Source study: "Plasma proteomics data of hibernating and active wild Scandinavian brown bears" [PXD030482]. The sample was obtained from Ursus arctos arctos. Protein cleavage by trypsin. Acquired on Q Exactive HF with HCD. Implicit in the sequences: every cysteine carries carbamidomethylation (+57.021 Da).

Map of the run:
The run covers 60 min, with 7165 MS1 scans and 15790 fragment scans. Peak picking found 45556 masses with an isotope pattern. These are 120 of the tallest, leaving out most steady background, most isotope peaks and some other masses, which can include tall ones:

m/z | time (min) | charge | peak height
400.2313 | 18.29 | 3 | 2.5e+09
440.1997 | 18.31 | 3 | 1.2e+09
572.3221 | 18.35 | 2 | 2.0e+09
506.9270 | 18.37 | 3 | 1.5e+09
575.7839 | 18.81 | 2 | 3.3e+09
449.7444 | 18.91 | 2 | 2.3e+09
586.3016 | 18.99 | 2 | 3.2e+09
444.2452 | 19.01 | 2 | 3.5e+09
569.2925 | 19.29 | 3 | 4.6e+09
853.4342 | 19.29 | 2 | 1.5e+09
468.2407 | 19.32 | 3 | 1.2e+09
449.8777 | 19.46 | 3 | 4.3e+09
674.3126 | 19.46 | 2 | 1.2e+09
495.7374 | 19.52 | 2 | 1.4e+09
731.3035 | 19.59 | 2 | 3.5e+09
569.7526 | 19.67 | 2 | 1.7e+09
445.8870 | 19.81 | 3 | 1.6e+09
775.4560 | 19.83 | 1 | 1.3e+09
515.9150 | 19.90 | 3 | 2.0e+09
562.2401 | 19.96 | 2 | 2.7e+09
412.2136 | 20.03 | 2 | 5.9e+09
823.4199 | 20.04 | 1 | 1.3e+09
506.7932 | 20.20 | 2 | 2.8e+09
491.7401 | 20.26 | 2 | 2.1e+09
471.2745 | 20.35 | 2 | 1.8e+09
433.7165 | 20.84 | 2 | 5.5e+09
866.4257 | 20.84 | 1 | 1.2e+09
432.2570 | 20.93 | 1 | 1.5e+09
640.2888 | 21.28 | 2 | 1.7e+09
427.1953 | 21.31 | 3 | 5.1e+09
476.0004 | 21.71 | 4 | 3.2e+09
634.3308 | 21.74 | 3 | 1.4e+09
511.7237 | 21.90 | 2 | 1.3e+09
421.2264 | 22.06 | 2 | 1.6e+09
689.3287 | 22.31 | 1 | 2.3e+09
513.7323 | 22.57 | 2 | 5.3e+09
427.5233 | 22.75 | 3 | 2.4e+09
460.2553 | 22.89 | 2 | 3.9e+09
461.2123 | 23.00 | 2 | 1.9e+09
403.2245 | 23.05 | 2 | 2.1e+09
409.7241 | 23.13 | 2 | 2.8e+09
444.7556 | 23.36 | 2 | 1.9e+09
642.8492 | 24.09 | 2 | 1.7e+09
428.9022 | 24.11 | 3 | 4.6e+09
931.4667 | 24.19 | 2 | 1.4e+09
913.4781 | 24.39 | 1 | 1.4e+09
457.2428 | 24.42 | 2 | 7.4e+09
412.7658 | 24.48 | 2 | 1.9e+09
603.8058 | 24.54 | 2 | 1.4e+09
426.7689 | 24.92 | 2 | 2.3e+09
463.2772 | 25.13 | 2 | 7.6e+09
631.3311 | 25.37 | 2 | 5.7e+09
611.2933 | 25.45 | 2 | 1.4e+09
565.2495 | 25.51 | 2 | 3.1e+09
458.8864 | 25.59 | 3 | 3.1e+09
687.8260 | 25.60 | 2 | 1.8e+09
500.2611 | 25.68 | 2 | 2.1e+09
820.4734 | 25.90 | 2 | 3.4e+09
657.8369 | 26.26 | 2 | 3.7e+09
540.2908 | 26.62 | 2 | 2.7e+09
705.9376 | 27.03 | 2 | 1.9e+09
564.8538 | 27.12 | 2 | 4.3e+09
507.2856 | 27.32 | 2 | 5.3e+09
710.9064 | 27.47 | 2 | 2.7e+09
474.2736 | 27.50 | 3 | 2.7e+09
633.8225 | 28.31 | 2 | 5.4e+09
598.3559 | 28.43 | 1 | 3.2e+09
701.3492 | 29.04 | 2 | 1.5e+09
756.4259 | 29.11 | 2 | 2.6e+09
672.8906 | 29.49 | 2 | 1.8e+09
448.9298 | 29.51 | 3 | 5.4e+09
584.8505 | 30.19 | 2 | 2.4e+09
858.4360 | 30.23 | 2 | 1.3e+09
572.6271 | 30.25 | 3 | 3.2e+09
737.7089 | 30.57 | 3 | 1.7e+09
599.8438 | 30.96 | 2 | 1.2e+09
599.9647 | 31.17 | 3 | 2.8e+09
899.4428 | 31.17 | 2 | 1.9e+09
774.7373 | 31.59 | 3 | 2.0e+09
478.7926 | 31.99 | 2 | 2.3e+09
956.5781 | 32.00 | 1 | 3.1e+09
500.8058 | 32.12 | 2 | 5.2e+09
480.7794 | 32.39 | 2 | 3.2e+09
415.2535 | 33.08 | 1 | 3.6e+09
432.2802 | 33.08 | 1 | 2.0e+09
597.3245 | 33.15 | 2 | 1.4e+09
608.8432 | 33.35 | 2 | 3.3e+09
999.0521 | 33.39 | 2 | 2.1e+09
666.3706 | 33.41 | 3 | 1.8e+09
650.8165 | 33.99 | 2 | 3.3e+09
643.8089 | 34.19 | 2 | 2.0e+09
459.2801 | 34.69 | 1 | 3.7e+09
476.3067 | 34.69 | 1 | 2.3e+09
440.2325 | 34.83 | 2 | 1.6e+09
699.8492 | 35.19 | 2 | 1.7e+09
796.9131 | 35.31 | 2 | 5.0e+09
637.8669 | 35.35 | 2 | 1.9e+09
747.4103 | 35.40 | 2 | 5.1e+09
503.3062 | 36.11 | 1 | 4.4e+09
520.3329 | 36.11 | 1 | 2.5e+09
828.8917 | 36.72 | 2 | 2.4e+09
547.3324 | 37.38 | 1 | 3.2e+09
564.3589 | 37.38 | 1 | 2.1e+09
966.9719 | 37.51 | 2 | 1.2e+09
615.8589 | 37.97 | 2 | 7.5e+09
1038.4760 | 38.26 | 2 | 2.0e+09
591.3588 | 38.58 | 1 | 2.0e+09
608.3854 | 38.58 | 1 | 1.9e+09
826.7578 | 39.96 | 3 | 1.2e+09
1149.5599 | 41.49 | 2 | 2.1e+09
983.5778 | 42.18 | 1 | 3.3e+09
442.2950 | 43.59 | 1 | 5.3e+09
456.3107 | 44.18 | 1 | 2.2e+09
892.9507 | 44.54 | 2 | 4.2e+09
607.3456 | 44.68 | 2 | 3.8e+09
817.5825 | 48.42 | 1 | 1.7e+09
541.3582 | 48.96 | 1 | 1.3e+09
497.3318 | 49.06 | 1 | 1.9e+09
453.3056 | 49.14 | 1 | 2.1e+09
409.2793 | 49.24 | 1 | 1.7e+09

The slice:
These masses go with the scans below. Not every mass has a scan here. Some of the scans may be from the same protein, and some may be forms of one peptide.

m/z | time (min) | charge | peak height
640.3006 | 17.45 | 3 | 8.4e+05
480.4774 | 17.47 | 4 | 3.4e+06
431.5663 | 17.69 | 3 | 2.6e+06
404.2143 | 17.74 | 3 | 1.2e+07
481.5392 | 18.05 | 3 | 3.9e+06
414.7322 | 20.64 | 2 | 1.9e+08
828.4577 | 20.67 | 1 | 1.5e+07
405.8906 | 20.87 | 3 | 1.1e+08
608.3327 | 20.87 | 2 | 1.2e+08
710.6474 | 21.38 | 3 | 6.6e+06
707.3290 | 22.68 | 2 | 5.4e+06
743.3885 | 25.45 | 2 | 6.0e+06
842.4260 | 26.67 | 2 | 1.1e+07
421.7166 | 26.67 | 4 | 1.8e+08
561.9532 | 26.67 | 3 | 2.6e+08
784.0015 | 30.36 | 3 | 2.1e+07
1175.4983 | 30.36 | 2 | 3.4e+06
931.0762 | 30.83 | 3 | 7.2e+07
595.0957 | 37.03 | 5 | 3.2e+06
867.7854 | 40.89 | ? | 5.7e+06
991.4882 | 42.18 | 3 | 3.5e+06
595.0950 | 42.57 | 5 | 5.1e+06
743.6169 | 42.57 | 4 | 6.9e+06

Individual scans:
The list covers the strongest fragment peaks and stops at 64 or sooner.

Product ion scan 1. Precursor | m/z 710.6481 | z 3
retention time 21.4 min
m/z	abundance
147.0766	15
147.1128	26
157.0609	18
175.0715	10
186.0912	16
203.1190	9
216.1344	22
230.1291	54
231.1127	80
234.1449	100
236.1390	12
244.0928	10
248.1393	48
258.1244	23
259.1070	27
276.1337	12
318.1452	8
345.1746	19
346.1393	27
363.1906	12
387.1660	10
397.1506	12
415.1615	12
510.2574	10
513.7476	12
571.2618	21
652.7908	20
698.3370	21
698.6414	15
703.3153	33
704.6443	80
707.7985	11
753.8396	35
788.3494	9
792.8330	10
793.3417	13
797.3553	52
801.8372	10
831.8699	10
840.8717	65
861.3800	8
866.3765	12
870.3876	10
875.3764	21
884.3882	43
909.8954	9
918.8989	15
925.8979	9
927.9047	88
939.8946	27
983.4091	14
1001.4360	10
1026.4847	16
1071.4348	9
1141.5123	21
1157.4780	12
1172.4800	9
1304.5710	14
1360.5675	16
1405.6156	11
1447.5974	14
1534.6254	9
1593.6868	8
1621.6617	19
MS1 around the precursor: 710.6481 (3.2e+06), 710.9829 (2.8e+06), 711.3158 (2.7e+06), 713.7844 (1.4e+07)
First choice: QFSSSSTTYN[+0.9840]RGDSTFESK
Estimated confidence: 99%
From: Fibrinogen alpha chain (A0A452RFM8, Ursus americanus)
What each peak is:
147.0766: int(SS-CO)
147.1128: y1+
157.0609: int(SS-H2O)
175.0715: int(SS)
216.1344: y2-H2O+
234.1449: y2+
248.1393: a2+
258.1244: b2-H2O+
259.1070: b2-NH3+
276.1337: b2+
345.1746: y3-H2O+
346.1393: b3-NH3+
363.1906: y3+
510.2574: y4+
513.7476: y9++
571.2618: y10++
652.7908: y11++
698.3370: y6+
703.3153: y12++
704.6443: parent-H2O+++
707.7985: b13-H2O++
753.8396: y13++
788.3494: y14-H2O++
797.3553: y14++
801.8372: b15-H2O++
831.8699: y15-H2O++
840.8717: y15++
870.3876: y8+
875.3764: b16-H2O++
918.8989: y17-H2O++
927.9047: y17++
939.8946: b17-H2O++
983.4091: b18-H2O++
1001.4360: y18++
1026.4847: y9+
1141.5123: y10+
1304.5710: y11+
1405.6156: y12+
1593.6868: y14+

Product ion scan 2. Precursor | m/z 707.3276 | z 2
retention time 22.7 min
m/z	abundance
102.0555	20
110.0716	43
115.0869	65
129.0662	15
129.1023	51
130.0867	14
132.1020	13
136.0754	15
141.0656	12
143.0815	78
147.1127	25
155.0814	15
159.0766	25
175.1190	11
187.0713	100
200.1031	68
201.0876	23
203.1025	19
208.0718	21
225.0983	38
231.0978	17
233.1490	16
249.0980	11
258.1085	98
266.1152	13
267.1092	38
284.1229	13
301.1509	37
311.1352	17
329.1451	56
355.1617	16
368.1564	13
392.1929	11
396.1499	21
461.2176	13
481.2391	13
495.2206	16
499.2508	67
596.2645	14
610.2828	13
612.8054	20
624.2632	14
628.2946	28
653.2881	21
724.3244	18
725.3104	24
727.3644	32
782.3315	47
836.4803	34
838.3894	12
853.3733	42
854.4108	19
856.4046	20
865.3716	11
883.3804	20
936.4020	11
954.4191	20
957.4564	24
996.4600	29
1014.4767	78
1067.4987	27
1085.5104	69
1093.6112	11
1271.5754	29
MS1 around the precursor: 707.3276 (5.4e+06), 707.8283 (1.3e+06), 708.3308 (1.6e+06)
First choice: AAGEAGTEVEHETL
Estimated confidence: 99%
From: Fibrinogen alpha chain (A0A452RFM8, Ursus americanus)
What each peak is:
102.0555: E immonium
110.0716: H immonium
115.0869: a2+
129.0662: int(AG)
132.1020: y1+
141.0656: int(GT-H2O)
143.0815: b2+
159.0766: int(GT)
187.0713: int(GE)
200.1031: b3+
201.0876: int(EA)
203.1025: int(TE-CO)
231.0978: int(TE)
233.1490: y2+
249.0980: int(EH-H2O)
258.1085: int(AGE)
267.1092: int(EH)
301.1509: a4+
311.1352: b4-H2O+
329.1451: b4+
368.1564: int(HET)
396.1499: int(EHE)
481.2391: y4-H2O+
495.2206: int(EVEH)
499.2508: y4+
610.2828: y5-H2O+
628.2946: y5+
727.3644: y6+
838.3894: y7-H2O+
856.4046: y7+
957.4564: y8+
996.4600: y9-H2O+
1014.4767: y9+
1067.4987: y10-H2O+
1085.5104: y10+
1271.5754: y12+

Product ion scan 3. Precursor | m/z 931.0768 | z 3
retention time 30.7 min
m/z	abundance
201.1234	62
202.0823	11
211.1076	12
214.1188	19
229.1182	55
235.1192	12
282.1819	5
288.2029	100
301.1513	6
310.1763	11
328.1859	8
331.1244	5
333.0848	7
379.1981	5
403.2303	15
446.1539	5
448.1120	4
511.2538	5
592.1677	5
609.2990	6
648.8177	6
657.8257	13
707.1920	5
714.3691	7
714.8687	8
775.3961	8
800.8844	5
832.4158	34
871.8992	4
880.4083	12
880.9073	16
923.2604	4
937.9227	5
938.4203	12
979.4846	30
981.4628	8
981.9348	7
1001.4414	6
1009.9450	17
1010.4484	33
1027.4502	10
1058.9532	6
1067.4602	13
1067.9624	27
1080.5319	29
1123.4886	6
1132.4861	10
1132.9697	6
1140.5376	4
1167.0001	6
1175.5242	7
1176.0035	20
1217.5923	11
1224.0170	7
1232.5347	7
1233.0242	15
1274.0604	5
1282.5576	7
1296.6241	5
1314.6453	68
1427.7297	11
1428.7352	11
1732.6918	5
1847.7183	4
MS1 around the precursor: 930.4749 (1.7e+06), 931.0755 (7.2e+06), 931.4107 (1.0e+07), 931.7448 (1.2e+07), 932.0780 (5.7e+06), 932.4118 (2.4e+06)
First choice: EVVNSEDGSDCGDLPHTFGGSLDDIR
Estimated confidence: 99%
From: Fibrinogen alpha chain (A0A452RFM8, Ursus americanus)
What each peak is:
201.1234: a2+
202.0823: int(NS)
211.1076: b2-H2O+
214.1188: int(VN)
229.1182: b2+
235.1192: int(PH)
288.2029: y2+
301.1513: int(VNS)
310.1763: b3-H2O+
328.1859: b3+
331.1244: int(NSE)
333.0848: int(DCG)
379.1981: y7-H2O++
403.2303: y3+
446.1539: int(NSED)
448.1120: int(DCGD)
511.2538: b5-H2O+
609.2990: y11++
648.8177: y12-H2O++
657.8257: y12++
714.3691: y13++
714.8687: y13++ isotope
775.3961: y7+
832.4158: y8+
871.8992: y16-NH3++
880.4083: y16++
880.9073: y16++ isotope
937.9227: y17++
938.4203: y17++ isotope
979.4846: y9+
1001.4414: y19-NH3++
1009.9450: y19++
1010.4484: y19++ isotope
1058.9532: y20-NH3++
1067.4602: y20++
1067.9624: y20++ isotope
1080.5319: y10+
1217.5923: y11+
1224.0170: y23-NH3++
1296.6241: y12-H2O+
1314.6453: y12+
1427.7297: y13+
1428.7352: y13+ isotope

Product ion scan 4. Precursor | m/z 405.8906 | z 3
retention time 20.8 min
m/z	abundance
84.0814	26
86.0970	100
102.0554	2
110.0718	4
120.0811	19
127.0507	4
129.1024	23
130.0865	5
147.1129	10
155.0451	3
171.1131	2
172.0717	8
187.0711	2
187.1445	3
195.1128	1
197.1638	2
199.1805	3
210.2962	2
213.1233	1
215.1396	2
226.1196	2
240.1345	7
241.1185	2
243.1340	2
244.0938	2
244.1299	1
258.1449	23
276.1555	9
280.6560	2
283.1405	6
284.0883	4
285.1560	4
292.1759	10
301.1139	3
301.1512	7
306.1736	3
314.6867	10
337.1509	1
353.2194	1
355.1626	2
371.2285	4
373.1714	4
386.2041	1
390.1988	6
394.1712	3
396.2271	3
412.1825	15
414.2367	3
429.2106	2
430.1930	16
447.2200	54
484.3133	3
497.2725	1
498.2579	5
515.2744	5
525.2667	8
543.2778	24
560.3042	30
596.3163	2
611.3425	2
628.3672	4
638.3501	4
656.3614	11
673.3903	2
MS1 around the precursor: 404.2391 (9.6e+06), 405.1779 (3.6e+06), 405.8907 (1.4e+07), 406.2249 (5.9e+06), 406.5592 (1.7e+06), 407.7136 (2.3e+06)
First choice: GDKELLIGNEK
Estimated confidence: 99%
From: Fibrinogen alpha chain (A0A452RFM8, Ursus americanus)
What each peak is:
84.0814: K-NH3 immonium
86.0970: L/I immonium
102.0554: E immonium
129.1024: y1-H2O+
130.0865: y1-NH3+
147.1129: y1+
155.0451: b2-H2O+
171.1131: int(IG)
172.0717: int(GN)
215.1396: int(EL-CO)
243.1340: int(EL)
244.0938: int(NE)
244.1299: int(DK)
258.1449: y2-H2O+
276.1555: y2+
280.6560: y5++
283.1405: b3-H2O+
285.1560: int(IGN)
301.1139: int(GNE)
301.1512: b3+
353.2194: int(KEL-H2O)
371.2285: int(KEL)
373.1714: y3-NH3+
390.1988: y3+
412.1825: b4-H2O+
429.2106: y4-H2O+
430.1930: b4+
447.2200: y4+
484.3133: int(KELL)
525.2667: b5-H2O+
543.2778: b5+
560.3042: y5+
628.3672: a6+
638.3501: b6-H2O+
656.3614: b6+
673.3903: y6+

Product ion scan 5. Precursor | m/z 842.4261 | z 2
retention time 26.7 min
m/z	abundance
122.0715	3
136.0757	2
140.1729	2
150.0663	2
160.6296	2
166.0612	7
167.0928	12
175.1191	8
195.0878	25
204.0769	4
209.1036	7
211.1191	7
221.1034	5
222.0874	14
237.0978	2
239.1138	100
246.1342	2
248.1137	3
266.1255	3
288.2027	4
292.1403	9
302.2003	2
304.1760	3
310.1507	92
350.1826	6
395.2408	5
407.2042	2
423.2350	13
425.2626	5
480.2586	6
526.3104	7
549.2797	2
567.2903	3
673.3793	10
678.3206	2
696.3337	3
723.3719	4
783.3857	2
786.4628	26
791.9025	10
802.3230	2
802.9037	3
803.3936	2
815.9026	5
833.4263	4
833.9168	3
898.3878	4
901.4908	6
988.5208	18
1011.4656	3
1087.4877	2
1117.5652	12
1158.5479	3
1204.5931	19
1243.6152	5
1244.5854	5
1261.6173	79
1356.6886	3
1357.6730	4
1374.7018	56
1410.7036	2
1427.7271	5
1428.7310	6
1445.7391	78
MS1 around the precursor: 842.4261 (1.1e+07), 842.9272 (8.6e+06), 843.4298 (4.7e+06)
First choice: THALGSESDIFTHLR
Estimated confidence: 99%
From: Fibrinogen alpha chain (A0A452RFM8, Ursus americanus)
What each peak is:
175.1191: y1+
209.1036: int(HA)
211.1191: a2+
221.1034: b2-H2O+
239.1138: b2+
288.2027: y2+
292.1403: b3-H2O+
310.1507: b3+
395.2408: a4+
423.2350: b4+
425.2626: y3+
480.2586: b5+
526.3104: y4+
549.2797: b6-H2O+
567.2903: b6+
673.3793: y5+
678.3206: b7-H2O+
696.3337: b7+
723.3719: y13++
783.3857: y14-NH3++
786.4628: y6+
791.9025: y14++
833.4263: parent-H2O++
833.9168: parent-NH3++
898.3878: b9+
901.4908: y7+
988.5208: y8+
1011.4656: b10+
1117.5652: y9+
1158.5479: b11+
1204.5931: y10+
1243.6152: y11-H2O+
1244.5854: y11-NH3+
1261.6173: y11+
1356.6886: y12-H2O+
1357.6730: y12-NH3+
1374.7018: y12+
1427.7271: y13-H2O+
1428.7310: y13-H2O+ isotope
1445.7391: y13+

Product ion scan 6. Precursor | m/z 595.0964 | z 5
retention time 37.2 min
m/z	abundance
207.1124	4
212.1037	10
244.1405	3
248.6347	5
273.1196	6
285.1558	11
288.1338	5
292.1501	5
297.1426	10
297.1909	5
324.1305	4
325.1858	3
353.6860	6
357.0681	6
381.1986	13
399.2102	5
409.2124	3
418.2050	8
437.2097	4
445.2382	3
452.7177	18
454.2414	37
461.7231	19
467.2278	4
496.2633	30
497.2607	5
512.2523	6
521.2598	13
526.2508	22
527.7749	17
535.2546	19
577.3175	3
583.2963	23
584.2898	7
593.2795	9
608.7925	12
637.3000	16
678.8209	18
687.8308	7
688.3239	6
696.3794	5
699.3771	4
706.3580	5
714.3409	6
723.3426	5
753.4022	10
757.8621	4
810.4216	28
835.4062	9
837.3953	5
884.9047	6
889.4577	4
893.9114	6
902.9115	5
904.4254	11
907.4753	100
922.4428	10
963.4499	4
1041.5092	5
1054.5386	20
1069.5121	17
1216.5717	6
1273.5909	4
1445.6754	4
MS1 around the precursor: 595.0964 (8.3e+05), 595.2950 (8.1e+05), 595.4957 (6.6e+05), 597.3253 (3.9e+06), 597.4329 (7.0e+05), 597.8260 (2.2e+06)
First choice: SRHPDLESFFGTASTGNIFPGGLSPSHR
Estimated confidence: 99%
From: Fibrinogen alpha chain (A0A452RFM8, Ursus americanus)
What each peak is:
212.1037: int(PGG)
244.1405: b2+
248.6347: y4++
273.1196: int(TGN)
285.1558: int(GNI)
288.1338: b5-H2O++
292.1501: y5++
297.1426: b5++
325.1858: int(PGGL)
353.6860: b6++
381.1986: b3+
399.2102: y3+
418.2050: b7++
445.2382: y9-H2O++
452.7177: b8-H2O++
454.2414: y9++
461.7231: b8++
496.2633: y4+
526.2508: b9-H2O++
527.7749: y10++
535.2546: b9++
583.2963: y5+
593.2795: b5+
608.7925: b10++
637.3000: b11++
678.8209: b12-H2O++
687.8308: b12++
696.3794: y6+
706.3580: b6+
714.3409: b13-H2O++
723.3426: b13++
753.4022: y7+
757.8621: b14-H2O++
810.4216: y8+
835.4062: b7+
889.4577: y9-H2O+
893.9114: b17-H2O++
902.9115: b17++
904.4254: b8-H2O+
907.4753: y9+
922.4428: b8+
1041.5092: a9+
1054.5386: y10+
1069.5121: b9+
1216.5717: b10+
1273.5909: b11+
1445.6754: b13+

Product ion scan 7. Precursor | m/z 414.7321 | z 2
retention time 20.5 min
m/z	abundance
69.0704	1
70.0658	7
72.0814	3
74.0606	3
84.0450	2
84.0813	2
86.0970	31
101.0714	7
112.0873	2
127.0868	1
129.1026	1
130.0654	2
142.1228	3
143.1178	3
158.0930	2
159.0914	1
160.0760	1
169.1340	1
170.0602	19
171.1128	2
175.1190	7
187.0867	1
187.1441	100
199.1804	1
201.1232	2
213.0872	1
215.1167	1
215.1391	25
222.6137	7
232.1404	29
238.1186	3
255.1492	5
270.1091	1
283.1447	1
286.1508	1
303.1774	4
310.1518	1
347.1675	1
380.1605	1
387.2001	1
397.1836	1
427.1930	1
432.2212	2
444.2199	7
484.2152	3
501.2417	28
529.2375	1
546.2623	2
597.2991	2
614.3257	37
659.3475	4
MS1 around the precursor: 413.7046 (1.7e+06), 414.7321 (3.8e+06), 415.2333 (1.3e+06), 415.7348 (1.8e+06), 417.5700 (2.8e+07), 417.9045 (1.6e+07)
First choice: TIIGPDGR
Estimated confidence: 99%
From: Fibrinogen alpha chain (A0A452RFM8, Ursus americanus)
What each peak is:
70.0658: P immonium
74.0606: a1+
86.0970: L/I immonium
112.0873: R-NH3 immonium
143.1178: int(IG-CO)
158.0930: y1-NH3+
171.1128: int(IG)
175.1190: y1+
187.1441: a2+
213.0872: int(PD)
215.1167: y2-NH3+
215.1391: b2+
222.6137: y4++
232.1404: y2+
270.1091: int(GPD)
347.1675: y3+
427.1930: y4-NH3+
444.2199: y4+
484.2152: y5-NH3+
501.2417: y5+
597.2991: y6-NH3+
614.3257: y6+

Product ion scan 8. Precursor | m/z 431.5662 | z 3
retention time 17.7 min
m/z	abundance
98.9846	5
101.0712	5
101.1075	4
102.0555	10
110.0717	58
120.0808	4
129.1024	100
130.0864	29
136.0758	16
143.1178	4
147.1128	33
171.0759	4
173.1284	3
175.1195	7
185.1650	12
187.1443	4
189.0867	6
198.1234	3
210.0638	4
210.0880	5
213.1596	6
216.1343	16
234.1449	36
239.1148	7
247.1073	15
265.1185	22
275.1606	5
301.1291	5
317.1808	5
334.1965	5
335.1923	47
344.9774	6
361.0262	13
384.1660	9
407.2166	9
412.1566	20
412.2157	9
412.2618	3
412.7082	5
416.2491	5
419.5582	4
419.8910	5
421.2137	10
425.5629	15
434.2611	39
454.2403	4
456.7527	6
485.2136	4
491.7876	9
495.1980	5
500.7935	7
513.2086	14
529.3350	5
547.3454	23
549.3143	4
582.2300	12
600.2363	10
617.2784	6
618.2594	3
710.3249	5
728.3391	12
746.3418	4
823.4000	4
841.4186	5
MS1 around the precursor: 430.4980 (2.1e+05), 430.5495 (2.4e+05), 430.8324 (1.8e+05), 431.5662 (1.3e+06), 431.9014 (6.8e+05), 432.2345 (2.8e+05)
First choice: EYHTSKLVTSK
Estimated confidence: 99%
From: Fibrinogen alpha chain (A0A452RFM8, Ursus americanus)
What each peak is:
101.1075: K immonium
102.0555: a1+
110.0717: H immonium
129.1024: y1-H2O+
130.0864: y1-NH3+
136.0758: Y immonium
147.1128: y1+
171.0759: int(TS-H2O)
185.1650: int(LV-CO)
189.0867: int(TS)
213.1596: int(LV)
216.1343: y2-H2O+
234.1449: y2+
239.1148: int(HT)
265.1185: a2+
301.1291: int(YH)
317.1808: y3-H2O+
334.1965: y9+++
335.1923: y3+
416.2491: y4-H2O+
421.2137: b7-H2O++
425.5629: parent-H2O+++
434.2611: y4+
454.2403: int(HTSK)
491.7876: y9-H2O++
500.7935: y9++
513.2086: b4-H2O+
529.3350: y5-H2O+
547.3454: y5+
600.2363: b5-H2O+
728.3391: b6-H2O+
746.3418: b6+
841.4186: b7-H2O+

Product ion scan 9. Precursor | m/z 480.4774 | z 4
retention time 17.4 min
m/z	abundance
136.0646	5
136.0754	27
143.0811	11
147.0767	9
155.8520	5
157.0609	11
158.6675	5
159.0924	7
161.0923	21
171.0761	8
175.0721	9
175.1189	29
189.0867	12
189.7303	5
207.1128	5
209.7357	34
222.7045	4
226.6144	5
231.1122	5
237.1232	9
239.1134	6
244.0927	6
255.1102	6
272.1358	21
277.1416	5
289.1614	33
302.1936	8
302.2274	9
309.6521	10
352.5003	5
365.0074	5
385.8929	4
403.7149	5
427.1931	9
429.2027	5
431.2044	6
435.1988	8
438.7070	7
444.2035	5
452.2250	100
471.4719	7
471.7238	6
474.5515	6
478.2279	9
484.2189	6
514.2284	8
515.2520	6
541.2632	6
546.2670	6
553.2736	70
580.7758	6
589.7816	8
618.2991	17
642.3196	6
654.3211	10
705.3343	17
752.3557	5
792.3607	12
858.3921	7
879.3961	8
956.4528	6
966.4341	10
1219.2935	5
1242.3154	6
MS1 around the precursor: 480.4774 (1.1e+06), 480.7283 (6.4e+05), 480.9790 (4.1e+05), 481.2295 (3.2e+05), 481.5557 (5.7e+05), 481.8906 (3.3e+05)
First choice: TSTHSKQFSSSSTTYNR
Estimated confidence: 99%
From: Fibrinogen alpha chain (A0A452RFM8, Ursus americanus)
What each peak is:
136.0754: Y immonium
147.0767: int(SS-CO)
157.0609: int(SS-H2O)
161.0923: a2+
171.0761: b2-H2O+
175.0721: int(SS)
175.1189: y1+
189.0867: b2+
226.6144: y3++
239.1134: int(TH)
272.1358: y2-NH3+
277.1416: y4++
289.1614: y2+
427.1931: b4+
435.1988: y3-NH3+
452.2250: y3+
514.2284: b5+
553.2736: y4+
580.7758: b11-H2O++
642.3196: b6+
654.3211: y5+

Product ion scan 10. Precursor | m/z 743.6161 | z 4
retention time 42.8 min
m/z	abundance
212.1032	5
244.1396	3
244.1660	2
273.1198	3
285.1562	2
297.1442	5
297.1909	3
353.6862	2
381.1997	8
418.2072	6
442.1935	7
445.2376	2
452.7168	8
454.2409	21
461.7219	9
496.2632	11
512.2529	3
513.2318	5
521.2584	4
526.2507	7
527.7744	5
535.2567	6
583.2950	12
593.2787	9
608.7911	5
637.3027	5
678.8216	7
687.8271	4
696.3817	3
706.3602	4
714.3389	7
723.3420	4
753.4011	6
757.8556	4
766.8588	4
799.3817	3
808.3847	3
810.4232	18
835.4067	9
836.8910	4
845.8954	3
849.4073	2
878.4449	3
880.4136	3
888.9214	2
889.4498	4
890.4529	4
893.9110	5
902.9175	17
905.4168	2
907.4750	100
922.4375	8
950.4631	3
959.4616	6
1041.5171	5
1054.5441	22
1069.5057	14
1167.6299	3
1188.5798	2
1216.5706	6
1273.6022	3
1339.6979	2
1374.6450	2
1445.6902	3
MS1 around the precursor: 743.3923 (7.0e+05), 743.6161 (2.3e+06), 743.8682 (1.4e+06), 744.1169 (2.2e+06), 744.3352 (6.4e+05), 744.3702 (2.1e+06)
Same neutral mass as scan 6, at another charge, but 6 min later. Shared peaks include that scan's y5+, y6+, y7+, y8+, y9+, y9++, y10+ and y10++.
First choice: SRHPDLESFFGTASTGNIFPGGLSPSHR
Estimated confidence: 99%
From: Fibrinogen alpha chain (A0A452RFM8, Ursus americanus)
What each peak is:
212.1032: int(PGG)
244.1396: b2+
273.1198: int(TGN)
285.1562: int(GNI)
297.1442: b5++
353.6862: b6++
381.1997: b3+
418.2072: b7++
445.2376: y9-H2O++
452.7168: b8-H2O++
454.2409: y9++
461.7219: b8++
496.2632: y4+
526.2507: b9-H2O++
527.7744: y10++
535.2567: b9++
583.2950: y5+
593.2787: b5+
608.7911: b10++
637.3027: b11++
678.8216: b12-H2O++
687.8271: b12++
696.3817: y6+
706.3602: b6+
714.3389: b13-H2O++
723.3420: b13++
753.4011: y7+
757.8556: b14-H2O++
766.8588: b14++
808.3847: b15-H2O++
810.4232: y8+
835.4067: b7+
836.8910: b16-H2O++
845.8954: b16++
878.4449: y18++
890.4529: y9-NH3+
893.9110: b17-H2O++
902.9175: b17++
905.4168: b8-NH3+
907.4750: y9+
922.4375: b8+
959.4616: b18++
1041.5171: a9+
1054.5441: y10+
1069.5057: b9+
1167.6299: y11+
1188.5798: a10+
1216.5706: b10+
1273.6022: b11+
1374.6450: b12+
1445.6902: b13+

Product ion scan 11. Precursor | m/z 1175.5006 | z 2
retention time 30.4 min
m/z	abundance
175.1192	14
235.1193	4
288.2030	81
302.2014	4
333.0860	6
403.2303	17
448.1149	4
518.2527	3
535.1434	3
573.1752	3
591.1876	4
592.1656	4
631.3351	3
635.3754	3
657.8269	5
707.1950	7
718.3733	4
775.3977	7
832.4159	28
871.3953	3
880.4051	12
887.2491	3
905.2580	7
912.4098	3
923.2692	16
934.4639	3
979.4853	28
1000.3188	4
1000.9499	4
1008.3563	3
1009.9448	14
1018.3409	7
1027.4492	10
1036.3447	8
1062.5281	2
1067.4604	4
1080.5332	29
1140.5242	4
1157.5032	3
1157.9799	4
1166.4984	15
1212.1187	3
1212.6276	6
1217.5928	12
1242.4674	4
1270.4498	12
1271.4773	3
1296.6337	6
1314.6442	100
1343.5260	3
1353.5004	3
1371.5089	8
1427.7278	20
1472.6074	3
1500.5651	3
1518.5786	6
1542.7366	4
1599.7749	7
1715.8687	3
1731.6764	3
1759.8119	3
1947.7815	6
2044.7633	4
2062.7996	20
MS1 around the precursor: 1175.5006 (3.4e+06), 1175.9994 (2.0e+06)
Relative to scan 3, the neutral mass is about 441.22 Da lighter. Recurring here: scan 3's y10+, y11+, y12+, y12++, y13+, y16++, y19++ and y20++.
First choice: SEDGSDCGDLPHTFGGSLDDIR
Estimated confidence: 99%
From: Fibrinogen alpha chain (A0A452RFM8, Ursus americanus)
What each peak is:
175.1192: y1+
235.1193: int(PH)
288.2030: y2+
333.0860: int(DCG)
403.2303: y3+
448.1149: int(DCGD)
518.2527: y4+
573.1752: b6-H2O+
591.1876: b6+
631.3351: y5+
657.8269: y12++
718.3733: y6+
775.3977: y7+
832.4159: y8+
871.3953: y16-H2O++
880.4051: y16++
905.2580: b9-H2O+
923.2692: b9+
979.4853: y9+
1000.9499: y19-H2O++
1008.3563: a10+
1009.9448: y19++
1018.3409: b10-H2O+
1036.3447: b10+
1062.5281: y10-H2O+
1067.4604: y20++
1080.5332: y10+
1166.4984: parent-H2O++
1217.5928: y11+
1242.4674: a12+
1270.4498: b12+
1296.6337: y12-H2O+
1314.6442: y12+
1353.5004: b13-H2O+
1371.5089: b13+
1427.7278: y13+
1500.5651: b14-H2O+
1518.5786: b14+
1542.7366: y14+
1599.7749: y15+
1759.8119: y16+
1947.7815: b19+
2044.7633: b20-H2O+
2062.7996: b20+

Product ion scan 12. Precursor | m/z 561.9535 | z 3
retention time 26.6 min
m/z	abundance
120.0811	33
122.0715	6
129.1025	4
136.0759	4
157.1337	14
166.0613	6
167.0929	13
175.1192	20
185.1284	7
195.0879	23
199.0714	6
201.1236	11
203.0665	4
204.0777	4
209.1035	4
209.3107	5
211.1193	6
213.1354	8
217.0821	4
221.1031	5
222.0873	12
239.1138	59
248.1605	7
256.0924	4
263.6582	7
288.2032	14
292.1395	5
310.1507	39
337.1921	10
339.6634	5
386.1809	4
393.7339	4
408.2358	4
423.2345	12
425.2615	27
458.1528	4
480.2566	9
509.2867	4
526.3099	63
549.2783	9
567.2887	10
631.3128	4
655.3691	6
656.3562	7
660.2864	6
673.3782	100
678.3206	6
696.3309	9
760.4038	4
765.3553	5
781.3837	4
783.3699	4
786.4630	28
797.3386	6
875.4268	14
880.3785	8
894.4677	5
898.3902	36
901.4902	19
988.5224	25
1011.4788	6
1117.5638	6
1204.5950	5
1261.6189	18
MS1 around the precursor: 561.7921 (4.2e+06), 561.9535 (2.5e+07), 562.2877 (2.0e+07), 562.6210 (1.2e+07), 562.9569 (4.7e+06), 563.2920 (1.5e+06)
The same neutral mass as scan 5, in a different charge state and at about the same time. Shared peaks include scan 5's y4+, y5+, y6+, y7+, y8+, y9+, y10+ and y11+.
First choice: THALGSESDIFTHLR
Estimated confidence: 99%
From: Fibrinogen alpha chain (A0A452RFM8, Ursus americanus)
What each peak is:
120.0811: F immonium
157.1337: int(AL-CO)
175.1192: y1+
185.1284: int(AL)
199.0714: int(SE-H2O)
203.0665: int(SD)
209.1035: int(HA)
211.1193: a2+
213.1354: y3++
217.0821: int(SE)
221.1031: b2-H2O+
239.1138: b2+
263.6582: y4++
288.2032: y2+
292.1395: b3-H2O+
310.1507: b3+
337.1921: y5++
339.6634: b7-H2O++
386.1809: int(FTH)
393.7339: y6++
408.2358: y3-NH3+
423.2345: b4+
425.2615: y3+
480.2566: b5+
509.2867: y4-NH3+
526.3099: y4+
549.2783: b6-H2O+
567.2887: b6+
631.3128: y11++
655.3691: y5-H2O+
656.3562: y5-NH3+
673.3782: y5+
678.3206: b7-H2O+
696.3309: b7+
765.3553: b8-H2O+
783.3699: b8+
786.4630: y6+
880.3785: b9-H2O+
898.3902: b9+
901.4902: y7+
988.5224: y8+
1011.4788: b10+
1117.5638: y9+
1204.5950: y10+
1261.6189: y11+

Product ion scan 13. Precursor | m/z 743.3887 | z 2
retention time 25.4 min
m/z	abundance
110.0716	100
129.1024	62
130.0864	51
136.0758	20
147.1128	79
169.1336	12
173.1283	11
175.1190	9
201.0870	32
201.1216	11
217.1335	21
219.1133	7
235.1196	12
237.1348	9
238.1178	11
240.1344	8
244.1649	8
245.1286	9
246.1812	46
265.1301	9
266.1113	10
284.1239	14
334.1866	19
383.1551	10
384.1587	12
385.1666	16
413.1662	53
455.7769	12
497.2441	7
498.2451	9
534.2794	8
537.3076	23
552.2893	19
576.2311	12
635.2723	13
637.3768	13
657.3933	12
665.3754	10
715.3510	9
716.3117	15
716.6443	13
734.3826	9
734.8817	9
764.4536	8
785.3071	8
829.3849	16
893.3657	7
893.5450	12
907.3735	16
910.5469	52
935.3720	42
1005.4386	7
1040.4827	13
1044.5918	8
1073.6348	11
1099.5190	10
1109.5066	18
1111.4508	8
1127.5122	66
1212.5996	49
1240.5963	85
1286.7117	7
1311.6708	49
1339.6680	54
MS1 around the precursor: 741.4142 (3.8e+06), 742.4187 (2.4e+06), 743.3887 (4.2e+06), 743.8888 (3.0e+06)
First choice: [-17.0265]-QTAEYPRPNSLVK
Estimated confidence: 99%
From: Uncharacterized protein LOC103666572 (LOC103666572, A0A384CEH5, Ursus maritimus)
What each peak is:
129.1024: y1-H2O+
130.0864: y1-NH3+
136.0758: Y immonium
147.1128: y1+
173.1283: int(SL-CO)
201.0870: int(AE)
201.1216: int(SL)
246.1812: y2+
266.1113: b3-H2O+
284.1239: b3+
413.1662: b4+
455.7769: y8++
537.3076: y9++
552.2893: int(PRPNS)
576.2311: b5+
657.3933: y6+
665.3754: int(PRPNSL)
734.3826: parent-H2O++
734.8817: parent-NH3++
829.3849: b7+
910.5469: y8+
1040.4827: b9+
1099.5190: a10+
1109.5066: b10-H2O+
1127.5122: b10+
1212.5996: a11+
1240.5963: b11+
1311.6708: a12+
1339.6680: b12+

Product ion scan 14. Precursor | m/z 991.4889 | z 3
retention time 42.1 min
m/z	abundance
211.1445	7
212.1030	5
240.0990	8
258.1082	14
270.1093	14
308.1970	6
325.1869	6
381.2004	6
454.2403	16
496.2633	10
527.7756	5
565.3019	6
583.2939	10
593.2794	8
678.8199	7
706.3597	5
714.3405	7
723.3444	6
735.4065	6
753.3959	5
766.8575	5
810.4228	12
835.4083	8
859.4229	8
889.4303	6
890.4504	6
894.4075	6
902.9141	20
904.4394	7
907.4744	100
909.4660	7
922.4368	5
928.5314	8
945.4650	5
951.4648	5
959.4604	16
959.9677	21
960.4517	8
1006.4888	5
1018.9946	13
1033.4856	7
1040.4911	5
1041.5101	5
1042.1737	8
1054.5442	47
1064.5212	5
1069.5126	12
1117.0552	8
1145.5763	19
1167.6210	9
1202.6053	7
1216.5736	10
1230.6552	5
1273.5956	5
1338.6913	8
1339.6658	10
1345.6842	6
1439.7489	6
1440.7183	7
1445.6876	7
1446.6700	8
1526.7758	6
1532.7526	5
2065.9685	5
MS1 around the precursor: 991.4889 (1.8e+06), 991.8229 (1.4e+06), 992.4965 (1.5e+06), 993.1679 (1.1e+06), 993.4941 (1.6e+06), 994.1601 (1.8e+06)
First choice: SRHPDLESFFGTASTGNIFPGGLSPSHR at M+1
Estimated confidence: 99%
From: Fibrinogen alpha chain (A0A452RFM8, Ursus americanus)
What each peak is:
212.1030: int(PGG)
325.1869: int(PGGL)
381.2004: b3+
454.2403: y9++
496.2633: y4+
527.7756: y10++
583.2939: y5+
593.2794: b5+
678.8199: b12-H2O++
706.3597: b6+
714.3405: b13-H2O++
723.3444: b13++
753.3959: y7+
766.8575: b14++
810.4228: y8+
835.4083: b7+
890.4504: y9-NH3+
894.4075: b17-NH3++
902.9141: b17++
907.4744: y9+
922.4368: b8+
959.4604: b18++
959.9677: b18++ isotope
1041.5101: a9+
1054.5442: y10+
1069.5126: b9+
1167.6210: y11+
1216.5736: b10+
1273.5956: b11+
1338.6913: y13+
1439.7489: y14+
1445.6876: b13+
1526.7758: y15+

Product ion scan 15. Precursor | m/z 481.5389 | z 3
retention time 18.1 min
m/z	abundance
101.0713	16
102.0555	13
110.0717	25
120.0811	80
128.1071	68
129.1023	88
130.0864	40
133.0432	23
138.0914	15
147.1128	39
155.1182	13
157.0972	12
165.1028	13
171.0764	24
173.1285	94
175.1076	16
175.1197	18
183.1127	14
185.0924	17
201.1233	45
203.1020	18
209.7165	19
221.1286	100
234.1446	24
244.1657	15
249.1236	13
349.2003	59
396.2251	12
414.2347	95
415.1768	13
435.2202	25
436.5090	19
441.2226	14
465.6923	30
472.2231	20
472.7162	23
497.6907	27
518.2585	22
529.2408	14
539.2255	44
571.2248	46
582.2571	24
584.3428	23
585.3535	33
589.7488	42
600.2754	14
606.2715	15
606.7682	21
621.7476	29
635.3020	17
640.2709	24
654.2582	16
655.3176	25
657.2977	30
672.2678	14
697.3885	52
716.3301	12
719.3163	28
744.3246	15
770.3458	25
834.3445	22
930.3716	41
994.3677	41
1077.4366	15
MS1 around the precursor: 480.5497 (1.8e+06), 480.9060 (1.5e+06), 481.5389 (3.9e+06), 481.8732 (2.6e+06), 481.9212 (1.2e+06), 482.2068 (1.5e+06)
First choice: VTTFCDHM[+15.9949]SNSK
Estimated confidence: 99%
From: Uncharacterized protein LOC103666572 (LOC103666572, A0A384CEH5, Ursus maritimus)
What each peak is:
110.0717: H immonium
120.0811: F immonium
129.1023: y1-H2O+
130.0864: y1-NH3+
133.0432: C(cam) immonium
147.1128: y1+
173.1285: a2+
183.1127: b2-H2O+
201.1233: b2+
234.1446: y2+
435.2202: y4+
465.6923: y8-CH4SO++
497.6907: y8++
518.2585: y5-CH4SO+
539.2255: y9-CH4SO++
571.2248: y9++
582.2571: y5+
589.7488: y10-CH4SO++
621.7476: y10++
640.2709: y11-CH4SO++
655.3176: y6-CH4SO+
672.2678: y11++
719.3163: y6+
770.3458: y7-CH4SO+
834.3445: y7+
930.3716: y8-CH4SO+
994.3677: y8+
1077.4366: y9-CH4SO+

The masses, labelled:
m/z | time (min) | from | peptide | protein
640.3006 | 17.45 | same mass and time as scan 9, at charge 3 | TSTHSKQFSSSSTTYNR | Fibrinogen alpha chain (A0A452RFM8)
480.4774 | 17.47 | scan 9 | TSTHSKQFSSSSTTYNR | Fibrinogen alpha chain (A0A452RFM8)
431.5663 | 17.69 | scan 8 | EYHTSKLVTSK | Fibrinogen alpha chain (A0A452RFM8)
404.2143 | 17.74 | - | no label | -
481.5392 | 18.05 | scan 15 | VTTFCDHM[+15.9949]SNSK | Uncharacterized protein LOC103666572 (A0A384CEH5)
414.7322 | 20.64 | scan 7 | TIIGPDGR | Fibrinogen alpha chain (A0A452RFM8)
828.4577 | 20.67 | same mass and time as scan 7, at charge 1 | TIIGPDGR | Fibrinogen alpha chain (A0A452RFM8)
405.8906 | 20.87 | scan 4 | GDKELLIGNEK | Fibrinogen alpha chain (A0A452RFM8)
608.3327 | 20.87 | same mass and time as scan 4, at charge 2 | GDKELLIGNEK | Fibrinogen alpha chain (A0A452RFM8)
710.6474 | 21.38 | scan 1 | QFSSSSTTYN[+0.9840]RGDSTFESK | Fibrinogen alpha chain (A0A452RFM8)
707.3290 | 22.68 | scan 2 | AAGEAGTEVEHETL | Fibrinogen alpha chain (A0A452RFM8)
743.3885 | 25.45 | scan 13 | [-17.0265]-QTAEYPRPNSLVK | Uncharacterized protein LOC103666572 (A0A384CEH5)
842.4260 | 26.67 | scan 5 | THALGSESDIFTHLR | Fibrinogen alpha chain (A0A452RFM8)
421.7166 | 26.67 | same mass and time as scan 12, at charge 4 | THALGSESDIFTHLR | Fibrinogen alpha chain (A0A452RFM8)
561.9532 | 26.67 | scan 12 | THALGSESDIFTHLR | Fibrinogen alpha chain (A0A452RFM8)
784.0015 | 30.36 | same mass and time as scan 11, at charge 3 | SEDGSDCGDLPHTFGGSLDDIR | Fibrinogen alpha chain (A0A452RFM8)
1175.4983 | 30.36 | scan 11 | SEDGSDCGDLPHTFGGSLDDIR | Fibrinogen alpha chain (A0A452RFM8)
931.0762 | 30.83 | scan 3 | EVVNSEDGSDCGDLPHTFGGSLDDIR | Fibrinogen alpha chain (A0A452RFM8)
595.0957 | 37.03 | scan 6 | SRHPDLESFFGTASTGNIFPGGLSPSHR | Fibrinogen alpha chain (A0A452RFM8)
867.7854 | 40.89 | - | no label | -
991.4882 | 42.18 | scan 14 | SRHPDLESFFGTASTGNIFPGGLSPSHR at M+1 | Fibrinogen alpha chain (A0A452RFM8)
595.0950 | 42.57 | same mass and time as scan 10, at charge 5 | SRHPDLESFFGTASTGNIFPGGLSPSHR | Fibrinogen alpha chain (A0A452RFM8)
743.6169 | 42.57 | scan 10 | SRHPDLESFFGTASTGNIFPGGLSPSHR | Fibrinogen alpha chain (A0A452RFM8)

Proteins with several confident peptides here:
- Scans 1, 2, 3, 4, 5, 6, 7, 8, 9, 10, 11, 12 and 14: 10 peptides of Fibrinogen alpha chain (A0A452RFM8, Ursus americanus). These scans cover residues 627-648, 668-675, 681-734, 740-754, 764-788 and 792-805 of its 1064 residues.
- Scans 13 and 15: 2 peptides of Uncharacterized protein LOC103666572 (LOC103666572, A0A384CEH5, Ursus maritimus). These scans cover residues 422-434 and 484-495 of its 792 residues.